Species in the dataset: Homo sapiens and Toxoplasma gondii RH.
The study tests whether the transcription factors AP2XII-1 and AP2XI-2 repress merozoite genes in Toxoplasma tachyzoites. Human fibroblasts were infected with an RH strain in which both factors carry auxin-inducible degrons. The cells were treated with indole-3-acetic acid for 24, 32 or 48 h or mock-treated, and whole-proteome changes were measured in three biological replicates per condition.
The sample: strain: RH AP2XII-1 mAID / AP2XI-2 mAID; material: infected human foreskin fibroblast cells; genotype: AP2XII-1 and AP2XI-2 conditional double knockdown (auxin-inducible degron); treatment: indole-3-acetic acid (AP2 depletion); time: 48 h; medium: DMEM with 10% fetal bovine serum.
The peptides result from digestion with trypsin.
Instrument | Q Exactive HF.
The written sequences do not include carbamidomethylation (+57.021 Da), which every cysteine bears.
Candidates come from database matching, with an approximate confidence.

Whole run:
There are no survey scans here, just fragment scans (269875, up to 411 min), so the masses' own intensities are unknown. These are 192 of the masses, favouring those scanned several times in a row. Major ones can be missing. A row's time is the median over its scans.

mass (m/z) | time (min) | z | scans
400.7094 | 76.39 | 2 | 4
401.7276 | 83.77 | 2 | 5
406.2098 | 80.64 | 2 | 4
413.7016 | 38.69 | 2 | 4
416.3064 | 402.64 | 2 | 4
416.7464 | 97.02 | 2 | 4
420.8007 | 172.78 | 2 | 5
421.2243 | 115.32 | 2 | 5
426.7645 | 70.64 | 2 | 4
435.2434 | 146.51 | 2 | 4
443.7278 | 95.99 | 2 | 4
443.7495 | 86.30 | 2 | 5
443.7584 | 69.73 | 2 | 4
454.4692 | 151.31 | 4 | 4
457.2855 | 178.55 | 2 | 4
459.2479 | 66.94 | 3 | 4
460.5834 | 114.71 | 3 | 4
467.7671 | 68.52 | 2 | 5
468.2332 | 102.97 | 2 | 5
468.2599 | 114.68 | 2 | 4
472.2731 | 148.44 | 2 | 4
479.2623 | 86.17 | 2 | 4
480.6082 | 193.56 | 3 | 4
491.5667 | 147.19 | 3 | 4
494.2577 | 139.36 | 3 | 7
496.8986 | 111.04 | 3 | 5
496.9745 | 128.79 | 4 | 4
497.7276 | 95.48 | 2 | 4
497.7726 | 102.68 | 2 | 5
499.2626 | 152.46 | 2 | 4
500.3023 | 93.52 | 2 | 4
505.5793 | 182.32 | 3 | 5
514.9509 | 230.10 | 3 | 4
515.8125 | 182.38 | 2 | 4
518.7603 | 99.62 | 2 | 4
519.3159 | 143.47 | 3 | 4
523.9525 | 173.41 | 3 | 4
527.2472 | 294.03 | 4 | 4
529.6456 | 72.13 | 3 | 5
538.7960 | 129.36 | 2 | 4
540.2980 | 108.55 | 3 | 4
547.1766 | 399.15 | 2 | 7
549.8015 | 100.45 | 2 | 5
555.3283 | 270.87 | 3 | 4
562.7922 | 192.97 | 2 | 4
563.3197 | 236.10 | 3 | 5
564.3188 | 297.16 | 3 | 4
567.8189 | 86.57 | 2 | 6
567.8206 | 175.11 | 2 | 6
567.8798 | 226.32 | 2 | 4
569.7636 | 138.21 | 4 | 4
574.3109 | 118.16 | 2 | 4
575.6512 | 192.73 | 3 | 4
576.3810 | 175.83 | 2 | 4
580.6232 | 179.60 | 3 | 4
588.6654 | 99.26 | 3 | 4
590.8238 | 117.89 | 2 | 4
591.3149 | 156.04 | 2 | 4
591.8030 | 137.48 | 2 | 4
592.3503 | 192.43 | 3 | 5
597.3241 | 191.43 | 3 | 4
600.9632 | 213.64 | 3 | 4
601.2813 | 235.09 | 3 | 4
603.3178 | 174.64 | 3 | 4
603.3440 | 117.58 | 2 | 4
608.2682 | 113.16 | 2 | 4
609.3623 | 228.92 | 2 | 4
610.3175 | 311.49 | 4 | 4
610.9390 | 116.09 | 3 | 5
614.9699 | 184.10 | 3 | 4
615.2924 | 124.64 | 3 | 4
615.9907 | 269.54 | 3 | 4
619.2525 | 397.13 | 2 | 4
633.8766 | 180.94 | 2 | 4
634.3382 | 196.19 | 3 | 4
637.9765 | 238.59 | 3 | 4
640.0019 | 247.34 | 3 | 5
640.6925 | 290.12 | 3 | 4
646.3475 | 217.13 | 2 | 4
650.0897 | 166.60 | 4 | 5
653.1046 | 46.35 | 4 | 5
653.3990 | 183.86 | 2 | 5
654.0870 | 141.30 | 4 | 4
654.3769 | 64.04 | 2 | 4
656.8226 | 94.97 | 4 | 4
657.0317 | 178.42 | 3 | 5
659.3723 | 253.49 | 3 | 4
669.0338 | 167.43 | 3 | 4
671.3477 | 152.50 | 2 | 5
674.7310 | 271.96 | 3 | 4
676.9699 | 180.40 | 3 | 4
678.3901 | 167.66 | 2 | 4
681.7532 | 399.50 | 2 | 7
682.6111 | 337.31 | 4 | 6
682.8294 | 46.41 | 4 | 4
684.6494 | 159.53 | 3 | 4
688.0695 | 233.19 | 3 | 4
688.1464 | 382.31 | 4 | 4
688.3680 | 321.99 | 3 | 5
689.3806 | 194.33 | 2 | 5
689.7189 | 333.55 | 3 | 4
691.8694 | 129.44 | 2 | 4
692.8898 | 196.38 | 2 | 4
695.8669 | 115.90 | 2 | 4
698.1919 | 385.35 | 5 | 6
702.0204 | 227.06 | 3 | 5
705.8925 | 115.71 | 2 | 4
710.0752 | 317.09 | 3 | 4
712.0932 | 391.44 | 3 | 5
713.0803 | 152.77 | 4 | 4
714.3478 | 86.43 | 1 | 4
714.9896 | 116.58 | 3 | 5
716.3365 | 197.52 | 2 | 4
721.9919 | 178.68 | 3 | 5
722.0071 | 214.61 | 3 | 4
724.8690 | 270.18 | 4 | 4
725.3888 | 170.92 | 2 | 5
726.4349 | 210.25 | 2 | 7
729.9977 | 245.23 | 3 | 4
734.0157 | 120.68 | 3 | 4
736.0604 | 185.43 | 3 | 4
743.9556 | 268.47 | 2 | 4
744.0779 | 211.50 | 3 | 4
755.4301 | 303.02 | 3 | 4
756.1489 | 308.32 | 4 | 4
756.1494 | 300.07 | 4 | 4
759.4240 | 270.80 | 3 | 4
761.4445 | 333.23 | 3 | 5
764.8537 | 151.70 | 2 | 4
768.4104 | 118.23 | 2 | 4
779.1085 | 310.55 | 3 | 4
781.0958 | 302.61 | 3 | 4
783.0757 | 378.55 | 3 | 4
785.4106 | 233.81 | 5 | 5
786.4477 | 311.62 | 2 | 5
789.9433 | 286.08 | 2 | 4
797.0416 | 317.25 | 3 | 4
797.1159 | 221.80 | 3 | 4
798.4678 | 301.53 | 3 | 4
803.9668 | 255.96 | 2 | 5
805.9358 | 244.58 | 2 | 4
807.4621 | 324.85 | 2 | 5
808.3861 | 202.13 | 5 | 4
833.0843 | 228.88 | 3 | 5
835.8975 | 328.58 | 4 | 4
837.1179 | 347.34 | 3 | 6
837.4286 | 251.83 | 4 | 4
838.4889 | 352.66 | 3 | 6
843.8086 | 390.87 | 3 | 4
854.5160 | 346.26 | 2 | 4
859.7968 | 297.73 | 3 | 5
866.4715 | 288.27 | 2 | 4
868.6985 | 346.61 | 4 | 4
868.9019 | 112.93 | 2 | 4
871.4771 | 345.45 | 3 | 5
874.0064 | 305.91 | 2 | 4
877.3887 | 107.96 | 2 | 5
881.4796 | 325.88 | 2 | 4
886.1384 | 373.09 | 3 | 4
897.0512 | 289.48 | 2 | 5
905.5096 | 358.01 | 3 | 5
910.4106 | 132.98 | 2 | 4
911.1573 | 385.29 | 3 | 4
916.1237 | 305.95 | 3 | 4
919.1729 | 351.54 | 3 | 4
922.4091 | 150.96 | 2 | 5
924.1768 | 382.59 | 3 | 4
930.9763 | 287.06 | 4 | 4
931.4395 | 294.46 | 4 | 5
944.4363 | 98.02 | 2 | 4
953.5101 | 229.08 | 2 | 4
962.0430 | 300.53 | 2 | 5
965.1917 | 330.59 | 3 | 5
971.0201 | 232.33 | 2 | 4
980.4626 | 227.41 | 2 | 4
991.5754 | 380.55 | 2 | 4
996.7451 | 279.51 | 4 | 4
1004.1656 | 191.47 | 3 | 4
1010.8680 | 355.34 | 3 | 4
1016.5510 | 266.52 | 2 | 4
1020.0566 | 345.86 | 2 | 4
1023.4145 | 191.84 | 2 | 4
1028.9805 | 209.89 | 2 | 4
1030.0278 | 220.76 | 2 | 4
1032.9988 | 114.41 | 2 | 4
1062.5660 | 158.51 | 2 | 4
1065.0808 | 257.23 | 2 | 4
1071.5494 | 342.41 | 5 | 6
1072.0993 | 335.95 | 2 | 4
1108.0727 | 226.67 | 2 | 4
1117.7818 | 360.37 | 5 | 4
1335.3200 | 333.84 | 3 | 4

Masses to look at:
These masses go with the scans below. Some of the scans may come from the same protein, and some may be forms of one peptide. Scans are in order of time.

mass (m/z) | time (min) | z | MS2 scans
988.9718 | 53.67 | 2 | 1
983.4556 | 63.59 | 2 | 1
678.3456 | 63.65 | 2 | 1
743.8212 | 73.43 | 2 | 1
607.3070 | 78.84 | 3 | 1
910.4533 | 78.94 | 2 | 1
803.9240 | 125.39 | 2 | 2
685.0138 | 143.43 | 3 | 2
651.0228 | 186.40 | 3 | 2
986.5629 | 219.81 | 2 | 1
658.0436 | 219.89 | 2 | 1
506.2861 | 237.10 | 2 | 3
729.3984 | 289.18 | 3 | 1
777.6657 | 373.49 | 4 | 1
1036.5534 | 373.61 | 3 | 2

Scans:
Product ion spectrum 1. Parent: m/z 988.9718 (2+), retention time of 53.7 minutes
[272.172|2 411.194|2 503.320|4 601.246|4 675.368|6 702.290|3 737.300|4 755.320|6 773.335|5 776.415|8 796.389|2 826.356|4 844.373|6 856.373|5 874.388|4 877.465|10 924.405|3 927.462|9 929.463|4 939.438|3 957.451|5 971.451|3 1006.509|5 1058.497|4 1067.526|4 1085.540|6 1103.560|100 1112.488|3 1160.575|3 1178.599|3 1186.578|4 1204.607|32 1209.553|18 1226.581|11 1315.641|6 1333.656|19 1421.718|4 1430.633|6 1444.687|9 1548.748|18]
Peaks accounted for:
* 503.320 = y(5)
* 675.368 = y(7)
* 776.415 = y(8)
* 877.465 = y(9)
* 1006.509 = y(10)
* 1103.560 = y(11)
* 1204.607 = y(12)
* 1333.656 = y(13)
* 1548.748 = y(15)
* 773.335 = b(7)
* 874.388 = b(8)
* 1085.540 = y(11)-H2O
* 1315.641 = y(13)-H2O
* 1444.687 = y(14)-NH3
* 411.194 = b(4)-H2O
* 755.320 = b(7)-H2O
* 856.373 = b(8)-H2O
* 601.246 = int. PETTGD
Ranked matches:
#1 EIGESQETPETTGDTAALK (99%)
Source protein: ABC transporter transmembrane region domain-containing protein (TGRH88_021900, A0A7J6KG30, Toxoplasma gondii)

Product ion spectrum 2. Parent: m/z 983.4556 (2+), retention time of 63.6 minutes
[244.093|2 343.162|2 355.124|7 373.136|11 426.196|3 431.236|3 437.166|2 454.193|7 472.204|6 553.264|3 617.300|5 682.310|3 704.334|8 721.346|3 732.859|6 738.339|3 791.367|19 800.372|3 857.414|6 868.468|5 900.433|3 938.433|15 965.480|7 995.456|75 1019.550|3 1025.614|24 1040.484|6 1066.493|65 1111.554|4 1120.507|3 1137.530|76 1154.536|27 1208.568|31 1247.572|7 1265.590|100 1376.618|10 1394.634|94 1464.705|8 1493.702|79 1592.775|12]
Peaks accounted for:
* 431.236 = y(3)
* 617.300 = y(5)
* 704.334 = y(6)
* 791.367 = y(7)
* 938.433 = y(8)
* 995.456 = y(9)
* 1066.493 = y(10)
* 1137.530 = y(11)
* 1208.568 = y(12)
* 1265.590 = y(13)
* 1394.634 = y(14)
* 1493.702 = y(15)
* 1592.775 = y(16)
* 244.093 = b(2)
* 373.136 = b(3)
* 472.204 = b(4)
* 1120.507 = y(11)-NH3
* 1247.572 = y(13)-H2O
* 1376.618 = y(14)-H2O
* 355.124 = b(3)-H2O
* 454.193 = b(4)-H2O
* 553.264 = b(5)-H2O
* 682.310 = b(6)-H2O
* 343.162 = int. NEV
Ranked matches:
#1 ENEVVEGAAAGFSSGEQQR isolated at M+1 (99%)
Source protein: ABC transporter transmembrane region domain-containing protein (TGRH88_021900, A0A7J6KG30, Toxoplasma gondii)

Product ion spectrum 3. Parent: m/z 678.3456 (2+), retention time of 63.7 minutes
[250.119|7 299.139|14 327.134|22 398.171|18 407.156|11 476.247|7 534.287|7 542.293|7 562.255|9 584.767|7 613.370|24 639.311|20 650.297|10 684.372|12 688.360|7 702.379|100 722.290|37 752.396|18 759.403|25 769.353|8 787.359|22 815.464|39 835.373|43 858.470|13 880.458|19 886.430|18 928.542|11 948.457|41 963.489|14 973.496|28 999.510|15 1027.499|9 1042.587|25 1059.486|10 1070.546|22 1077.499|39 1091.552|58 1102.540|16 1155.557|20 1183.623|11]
Peaks accounted for:
* 688.360 = y(6)
* 759.403 = y(7)
* 858.470 = y(8)
* 973.496 = y(9)
* 1102.540 = y(10)
* 542.293 = y(5)-H2O
Ranked matches:
#1 VGPEDVAQQVEGK (90%)
Source protein: ABC transporter transmembrane region domain-containing protein (TGRH88_021900, A0A7J6KG30, Toxoplasma gondii)
Probably co-isolated: NYELLCGDNTR [z=2] - b(3) 407.156, y(5) 562.255, y(6) 722.290, y(7) 835.373, y(8) 948.457, y(9) 1077.499

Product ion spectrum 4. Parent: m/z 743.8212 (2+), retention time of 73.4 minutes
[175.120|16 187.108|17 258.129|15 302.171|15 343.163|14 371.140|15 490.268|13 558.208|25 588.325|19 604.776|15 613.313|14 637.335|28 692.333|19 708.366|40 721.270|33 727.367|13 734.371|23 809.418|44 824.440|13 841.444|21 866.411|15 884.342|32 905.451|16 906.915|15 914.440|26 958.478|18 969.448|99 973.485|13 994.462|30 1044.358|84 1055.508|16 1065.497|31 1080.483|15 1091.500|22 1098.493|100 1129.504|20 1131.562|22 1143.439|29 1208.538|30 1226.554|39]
Peaks accounted for:
* 175.120 = y(1)
* 490.268 = y(4)
* 637.335 = y(5)
* 708.366 = y(6)
* 809.418 = y(7)
* 969.448 = y(8)
* 1098.493 = y(9)
* 1226.554 = y(10)
* 1080.483 = y(9)-H2O
* 1208.538 = y(10)-H2O
* 604.776 = y(10)-H2O++
* 371.140 = b(3)-H2O
Ranked matches:
#1 EMQECTAFLSDR (99%)
Source protein: ABC transporter transmembrane region domain-containing protein (TGRH88_021900, A0A7J6KG30, Toxoplasma gondii)

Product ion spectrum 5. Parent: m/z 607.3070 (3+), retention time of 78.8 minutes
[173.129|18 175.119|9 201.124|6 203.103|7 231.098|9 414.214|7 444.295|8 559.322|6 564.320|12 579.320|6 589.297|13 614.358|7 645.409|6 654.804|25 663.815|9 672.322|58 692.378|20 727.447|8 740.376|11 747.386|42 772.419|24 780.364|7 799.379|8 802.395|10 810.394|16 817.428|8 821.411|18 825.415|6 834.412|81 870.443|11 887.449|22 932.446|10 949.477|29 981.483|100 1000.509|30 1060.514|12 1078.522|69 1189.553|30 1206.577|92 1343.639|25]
Peaks accounted for:
* 175.119 = y(1)
* 564.320 = y(4)
* 692.378 = y(5)
* 821.411 = y(6)
* 949.477 = y(7)
* 1078.522 = y(8)
* 1206.577 = y(9)
* 1343.639 = y(10)
* 672.322 = y(10)++
* 810.394 = y(12)++
* 201.124 = b(2)
* 932.446 = y(7)-NH3
* 1060.514 = y(8)-H2O
* 1189.553 = y(9)-NH3
* 663.815 = y(10)-NH3++
* 981.483 = b(8)-H2O
* 173.129 = a(2)
* 414.214 = int. YIH
Ranked matches:
#1 TVYIHQEQEQELFR (99%)
Source protein: ABC transporter transmembrane region domain-containing protein (TGRH88_021900, A0A7J6KG30, Toxoplasma gondii)

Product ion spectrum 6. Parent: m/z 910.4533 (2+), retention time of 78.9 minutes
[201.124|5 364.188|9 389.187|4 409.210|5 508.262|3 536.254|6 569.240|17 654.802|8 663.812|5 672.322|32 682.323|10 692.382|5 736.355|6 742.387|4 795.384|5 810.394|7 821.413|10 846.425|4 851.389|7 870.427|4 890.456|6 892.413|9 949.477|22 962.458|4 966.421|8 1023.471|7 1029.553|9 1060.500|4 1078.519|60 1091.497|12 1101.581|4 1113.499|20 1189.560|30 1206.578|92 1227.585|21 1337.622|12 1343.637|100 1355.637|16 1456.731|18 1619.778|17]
Same neutral mass as scan 5, in a different charge state and at about the same time. Recurring here: scan 5's b(2), y(6), y(7), y(8), y(9), y(10), y(10)++ and y(12)++.
Peaks accounted for:
* 821.413 = y(6)
* 949.477 = y(7)
* 1078.519 = y(8)
* 1206.578 = y(9)
* 1343.637 = y(10)
* 672.322 = y(10)++
* 1456.731 = y(11)
* 1619.778 = y(12)
* 810.394 = y(12)++
* 201.124 = b(2)
* 364.188 = b(3)
* 742.387 = b(6)
* 1060.500 = y(8)-H2O
* 1189.560 = y(9)-NH3
* 663.812 = y(10)-NH3++
Ranked matches:
#1 TVYIHQEQEQELFR (99%)
Source protein: ABC transporter transmembrane region domain-containing protein (TGRH88_021900, A0A7J6KG30, Toxoplasma gondii)

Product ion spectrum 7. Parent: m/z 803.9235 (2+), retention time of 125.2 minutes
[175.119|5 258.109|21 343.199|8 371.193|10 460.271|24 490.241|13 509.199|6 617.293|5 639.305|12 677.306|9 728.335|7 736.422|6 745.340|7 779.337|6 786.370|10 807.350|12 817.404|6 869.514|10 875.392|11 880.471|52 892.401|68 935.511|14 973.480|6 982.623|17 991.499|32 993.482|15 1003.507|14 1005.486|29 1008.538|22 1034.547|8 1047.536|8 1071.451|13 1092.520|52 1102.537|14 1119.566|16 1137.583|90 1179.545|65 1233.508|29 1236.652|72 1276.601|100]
Peaks accounted for:
* 736.422 = y(6)
* 880.471 = y(8)
* 1008.538 = y(9)
* 1137.583 = y(10)
* 1236.652 = y(11)
* 258.109 = b(3)
* 371.193 = b(4)
* 991.499 = y(9)-NH3
* 1119.566 = y(10)-H2O
* 343.199 = a(4)
Ranked matches:
#1 AGEIVEQGSFETLVK (90%)
Source protein: ABC transporter transmembrane region domain-containing protein (TGRH88_021900, A0A7J6KG30, Toxoplasma gondii)

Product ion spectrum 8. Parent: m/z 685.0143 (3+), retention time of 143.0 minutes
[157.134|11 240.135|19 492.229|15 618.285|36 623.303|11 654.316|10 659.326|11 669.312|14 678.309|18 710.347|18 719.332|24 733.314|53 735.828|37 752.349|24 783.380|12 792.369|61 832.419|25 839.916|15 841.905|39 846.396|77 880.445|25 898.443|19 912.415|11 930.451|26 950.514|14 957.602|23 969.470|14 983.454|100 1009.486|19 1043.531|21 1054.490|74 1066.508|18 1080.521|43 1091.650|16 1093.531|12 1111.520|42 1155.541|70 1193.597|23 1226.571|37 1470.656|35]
Peaks accounted for:
* 618.285 = y(5)
* 733.314 = y(6)
* 846.396 = y(7)
* 983.454 = y(8)
* 492.229 = y(8)++
* 1054.490 = y(9)
* 1155.541 = y(10)
* 1226.571 = y(11)
* 678.309 = y(12)++
* 1470.656 = y(13)
* 735.828 = y(13)++
* 792.369 = y(14)++
* 841.905 = y(15)++
* 898.443 = y(16)++
* 669.312 = y(12)-H2O++
* 240.135 = b(3)-H2O
Ranked matches:
#1 ASVLVLDEATAHLDAENER (99%)
Source protein: ABC transporter transmembrane region domain-containing protein (TGRH88_021900, A0A7J6KG30, Toxoplasma gondii)

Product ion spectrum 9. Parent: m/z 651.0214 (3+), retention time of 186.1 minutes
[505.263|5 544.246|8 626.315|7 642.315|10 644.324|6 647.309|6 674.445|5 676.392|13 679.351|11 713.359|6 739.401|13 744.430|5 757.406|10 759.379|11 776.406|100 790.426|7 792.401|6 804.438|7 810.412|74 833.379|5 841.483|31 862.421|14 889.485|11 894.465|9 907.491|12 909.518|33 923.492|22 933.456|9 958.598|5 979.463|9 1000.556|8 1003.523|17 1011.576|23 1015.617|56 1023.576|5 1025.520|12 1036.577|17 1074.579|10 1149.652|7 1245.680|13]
Peaks accounted for:
* 505.263 = y(5)
* 642.315 = y(6)
* 713.359 = y(7)
* 810.412 = y(8)
* 923.492 = y(9)
* 1036.577 = y(10)
* 1149.652 = y(11)
* 644.324 = b(7)
* 792.401 = y(8)-H2O
* 626.315 = b(7)-H2O
Ranked matches:
#1 SAPTSSLASLLLPAHASEAK (90%)
Source protein: ABC transporter transmembrane region domain-containing protein (TGRH88_021900, A0A7J6KG30, Toxoplasma gondii)
Probably co-isolated: NLEGYVGFANLPNQVYR [z=3] - y(5) 679.351, y(6) 776.406, y(7) 889.485, y(8) 1003.523

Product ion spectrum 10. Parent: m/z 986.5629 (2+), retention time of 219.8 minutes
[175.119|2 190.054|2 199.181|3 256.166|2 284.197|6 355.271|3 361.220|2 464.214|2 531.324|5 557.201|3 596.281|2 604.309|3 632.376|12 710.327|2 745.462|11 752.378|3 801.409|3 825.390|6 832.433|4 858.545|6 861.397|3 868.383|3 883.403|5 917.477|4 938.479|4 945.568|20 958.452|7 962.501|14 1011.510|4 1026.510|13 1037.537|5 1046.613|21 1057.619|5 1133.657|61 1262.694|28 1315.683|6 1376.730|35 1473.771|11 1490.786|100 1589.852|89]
Peaks accounted for:
* 175.119 = y(1)
* 361.220 = y(3)
* 531.324 = y(5)
* 632.376 = y(6)
* 745.462 = y(7)
* 858.545 = y(8)
* 945.568 = y(9)
* 1046.613 = y(10)
* 1133.657 = y(11)
* 1262.694 = y(12)
* 1376.730 = y(13)
* 1490.786 = y(14)
* 1589.852 = y(15)
* 284.197 = b(3)
* 1473.771 = y(14)-NH3
* 199.181 = a(2)
* 256.166 = int. GVV
Ranked matches:
#1 LIGVVNNESTSLLTGLSVR (99%)
Source protein: ABC transporter transmembrane region domain-containing protein (TGRH88_021900, A0A7J6KG30, Toxoplasma gondii)

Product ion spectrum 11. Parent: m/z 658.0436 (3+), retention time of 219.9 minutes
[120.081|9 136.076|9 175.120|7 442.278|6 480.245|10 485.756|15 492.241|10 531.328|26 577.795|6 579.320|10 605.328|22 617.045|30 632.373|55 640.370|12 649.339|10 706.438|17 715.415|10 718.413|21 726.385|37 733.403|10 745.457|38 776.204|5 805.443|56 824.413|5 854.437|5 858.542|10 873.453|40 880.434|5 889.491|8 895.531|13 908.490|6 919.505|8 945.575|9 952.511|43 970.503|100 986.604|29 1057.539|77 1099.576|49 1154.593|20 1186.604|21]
Same neutral mass as scan 10, in a different charge state and at about the same time. Shared peaks include that scan's y(1), y(5), y(6), y(7), y(8) and y(9).
Peaks accounted for:
* 175.120 = y(1)
* 531.328 = y(5)
* 632.373 = y(6)
* 745.457 = y(7)
* 858.542 = y(8)
* 945.575 = y(9)
* 908.490 = b(9)-H2O
Ranked matches:
#1 LIGVVNNESTSLLTGLSVR (90%)
Source protein: ABC transporter transmembrane region domain-containing protein (TGRH88_021900, A0A7J6KG30, Toxoplasma gondii)

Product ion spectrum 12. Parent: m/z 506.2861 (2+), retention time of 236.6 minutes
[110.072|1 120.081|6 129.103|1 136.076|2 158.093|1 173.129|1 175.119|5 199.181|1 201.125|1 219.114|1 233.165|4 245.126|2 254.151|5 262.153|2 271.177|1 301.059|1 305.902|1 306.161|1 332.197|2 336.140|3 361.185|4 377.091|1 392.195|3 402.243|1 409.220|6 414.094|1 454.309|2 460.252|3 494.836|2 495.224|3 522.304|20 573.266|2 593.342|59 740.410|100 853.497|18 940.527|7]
Peaks accounted for:
* 175.119 = y(1)
* 262.153 = y(2)
* 409.220 = y(3)
* 522.304 = y(4)
* 593.342 = y(5)
* 740.410 = y(6)
* 853.497 = y(7)
* 940.527 = y(8)
* 158.093 = y(1)-NH3
* 245.126 = y(2)-NH3
* 392.195 = y(3)-NH3
* 254.151 = b(3)-H2O
* 173.129 = int. SL-CO
* 201.125 = int. SL
* 219.114 = int. FA
* 332.197 = int. LFA
* 120.081 = Imm-F
Ranked matches:
#1 ASLFALFSR (99%)
Source protein: ABC transporter transmembrane region domain-containing protein (TGRH88_021900, A0A7J6KG30, Toxoplasma gondii)

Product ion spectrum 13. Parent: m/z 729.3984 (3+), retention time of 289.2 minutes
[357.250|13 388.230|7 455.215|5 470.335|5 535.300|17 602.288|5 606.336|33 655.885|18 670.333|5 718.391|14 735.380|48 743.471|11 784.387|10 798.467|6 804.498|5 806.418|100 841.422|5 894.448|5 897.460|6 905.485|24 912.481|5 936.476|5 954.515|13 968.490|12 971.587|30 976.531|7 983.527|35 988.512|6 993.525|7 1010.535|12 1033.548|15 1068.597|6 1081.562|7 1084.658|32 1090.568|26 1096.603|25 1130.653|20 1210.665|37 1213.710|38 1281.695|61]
Peaks accounted for:
* 388.230 = y(4)
* 535.300 = y(5)
* 606.336 = y(6)
* 735.380 = y(7)
* 806.418 = y(8)
* 905.485 = y(9)
* 976.531 = y(10)
* 1033.548 = y(11)
* 1090.568 = y(12)
* 993.525 = y(21)++
* 912.481 = b(9)
* 983.527 = b(10)
* 1096.603 = b(11)
* 1210.665 = b(13)
* 1281.695 = b(14)
Ranked matches:
#1 SILLFGHSGALGGAVAEAFAAAR (99%)
Source protein: 6,7-dihydropteridine reductase (TGRH88_026270, A0A7J6KBJ8, Toxoplasma gondii)
Probably co-isolated: FPELDLSSVLPIK [z=2] - y(3) 357.250, y(4) 470.335, y(7) 743.471, y(10) 1084.658, y(11) 1213.710

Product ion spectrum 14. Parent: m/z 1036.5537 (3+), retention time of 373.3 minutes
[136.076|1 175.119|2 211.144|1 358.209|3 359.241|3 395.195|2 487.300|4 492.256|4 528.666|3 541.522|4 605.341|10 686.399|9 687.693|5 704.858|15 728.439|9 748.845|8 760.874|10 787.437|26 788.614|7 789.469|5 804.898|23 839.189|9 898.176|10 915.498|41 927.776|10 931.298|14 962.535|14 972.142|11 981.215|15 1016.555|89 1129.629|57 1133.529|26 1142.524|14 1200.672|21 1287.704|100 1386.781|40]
Peaks accounted for:
* 175.119 = y(1)
* 359.241 = y(3)
* 487.300 = y(4)
* 686.399 = y(6)
* 787.437 = y(7)
* 915.498 = y(8)
* 1016.555 = y(9)
* 1129.629 = y(10)
* 1200.672 = y(11)
* 1287.704 = y(12)
* 1386.781 = y(13)
* 492.256 = b(5)
* 605.341 = b(6)
* 962.535 = b(9)
* 704.858 = b(13)++
* 804.898 = b(15)++
* 211.144 = int. LP
Ranked matches:
#1 SPGHLLPLFTEDTEALVSALTQTQAQALR (99%)
Source protein: ABC transporter transmembrane region domain-containing protein (TGRH88_021900, A0A7J6KG30, Toxoplasma gondii)

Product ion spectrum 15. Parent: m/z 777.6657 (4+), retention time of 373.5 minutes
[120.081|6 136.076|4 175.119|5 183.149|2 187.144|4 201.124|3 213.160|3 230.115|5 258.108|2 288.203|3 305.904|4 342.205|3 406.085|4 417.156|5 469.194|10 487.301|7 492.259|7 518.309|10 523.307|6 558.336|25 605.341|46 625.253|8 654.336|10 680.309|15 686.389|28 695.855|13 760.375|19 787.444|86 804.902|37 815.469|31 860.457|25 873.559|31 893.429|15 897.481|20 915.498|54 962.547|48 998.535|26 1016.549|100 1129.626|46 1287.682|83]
The same neutral mass as scan 14, at another charge and at about the same time. The peaks in common include scan 14's y(1), y(4), y(6), y(7), y(8), y(9), y(10) and y(12).
Peaks accounted for:
* 175.119 = y(1)
* 288.203 = y(2)
* 487.301 = y(4)
* 558.336 = y(5)
* 686.389 = y(6)
* 787.444 = y(7)
* 915.498 = y(8)
* 1016.549 = y(9)
* 1129.626 = y(10)
* 1287.682 = y(12)
* 492.259 = b(5)
* 605.341 = b(6)
* 815.469 = b(8)
* 962.547 = b(9)
* 654.336 = b(12)++
* 804.902 = b(15)++
* 897.481 = y(8)-H2O
* 998.535 = y(9)-H2O
* 695.855 = b(13)-H2O++
* 760.375 = b(14)-H2O++
* 213.160 = int. LV
* 230.115 = int. TQ
* 518.309 = int. PGHLL
* 120.081 = Imm-F
Ranked matches:
#1 SPGHLLPLFTEDTEALVSALTQTQAQALR (99%)
Source protein: ABC transporter transmembrane region domain-containing protein (TGRH88_021900, A0A7J6KG30, Toxoplasma gondii)

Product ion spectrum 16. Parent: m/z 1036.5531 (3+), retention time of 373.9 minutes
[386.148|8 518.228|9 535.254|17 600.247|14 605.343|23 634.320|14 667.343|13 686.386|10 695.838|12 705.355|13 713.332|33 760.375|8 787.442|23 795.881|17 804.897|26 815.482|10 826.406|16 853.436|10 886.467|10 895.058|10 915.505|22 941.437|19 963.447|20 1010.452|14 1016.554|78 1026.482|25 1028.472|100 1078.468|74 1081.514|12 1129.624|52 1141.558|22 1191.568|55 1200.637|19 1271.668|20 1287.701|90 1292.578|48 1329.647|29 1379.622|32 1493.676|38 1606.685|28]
The same precursor as scan 14. Recurring here: that scan's b(6), b(15)++, y(6), y(7), y(8), y(9), y(10) and y(12).
Peaks accounted for:
* 686.386 = y(6)
* 787.442 = y(7)
* 915.505 = y(8)
* 1016.554 = y(9)
* 1129.624 = y(10)
* 1287.701 = y(12)
* 605.343 = b(6)
* 815.482 = b(8)
* 804.897 = b(15)++
* 760.375 = b(14)-H2O++
* 795.881 = b(15)-H2O++
Ranked matches:
#1 SPGHLLPLFTEDTEALVSALTQTQAQALR (90%)
Source protein: ABC transporter transmembrane region domain-containing protein (TGRH88_021900, A0A7J6KG30, Toxoplasma gondii)

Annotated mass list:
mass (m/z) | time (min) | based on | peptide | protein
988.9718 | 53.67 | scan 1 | EIGESQETPETTGDTAALK | ABC transporter transmembrane region domain-containing protein (A0A7J6KG30)
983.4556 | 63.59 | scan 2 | ENEVVEGAAAGFSSGEQQR isolated at M+1 | ABC transporter transmembrane region domain-containing protein (A0A7J6KG30)
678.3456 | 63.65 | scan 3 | VGPEDVAQQVEGK | ABC transporter transmembrane region domain-containing protein (A0A7J6KG30)
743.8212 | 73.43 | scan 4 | EMQECTAFLSDR | ABC transporter transmembrane region domain-containing protein (A0A7J6KG30)
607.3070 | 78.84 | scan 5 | TVYIHQEQEQELFR | ABC transporter transmembrane region domain-containing protein (A0A7J6KG30)
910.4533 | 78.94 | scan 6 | TVYIHQEQEQELFR | ABC transporter transmembrane region domain-containing protein (A0A7J6KG30)
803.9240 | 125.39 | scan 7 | AGEIVEQGSFETLVK | ABC transporter transmembrane region domain-containing protein (A0A7J6KG30)
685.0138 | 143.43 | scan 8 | ASVLVLDEATAHLDAENER | ABC transporter transmembrane region domain-containing protein (A0A7J6KG30)
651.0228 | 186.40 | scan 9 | SAPTSSLASLLLPAHASEAK | ABC transporter transmembrane region domain-containing protein (A0A7J6KG30)
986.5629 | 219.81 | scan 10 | LIGVVNNESTSLLTGLSVR | ABC transporter transmembrane region domain-containing protein (A0A7J6KG30)
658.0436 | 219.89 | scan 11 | LIGVVNNESTSLLTGLSVR | ABC transporter transmembrane region domain-containing protein (A0A7J6KG30)
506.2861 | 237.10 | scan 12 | ASLFALFSR | ABC transporter transmembrane region domain-containing protein (A0A7J6KG30)
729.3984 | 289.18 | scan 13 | SILLFGHSGALGGAVAEAFAAAR | 6,7-dihydropteridine reductase (A0A7J6KBJ8)
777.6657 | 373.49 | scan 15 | SPGHLLPLFTEDTEALVSALTQTQAQALR | ABC transporter transmembrane region domain-containing protein (A0A7J6KG30)
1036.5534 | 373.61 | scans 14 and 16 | SPGHLLPLFTEDTEALVSALTQTQAQALR | ABC transporter transmembrane region domain-containing protein (A0A7J6KG30)

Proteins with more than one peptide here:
- Scans 1, 2, 3, 4, 5, 6, 7, 8, 9, 10, 11, 12, 14, 15 and 16: 11 peptides of ABC transporter transmembrane region domain-containing protein (TGRH88_021900, A0A7J6KG30, Toxoplasma gondii). These scans cover residues 20-28, 185-213, 264-275, 281-294, 454-466, 486-505, 510-528, 587-605, 650-668, 679-697 and 755-769 of its 798 residues.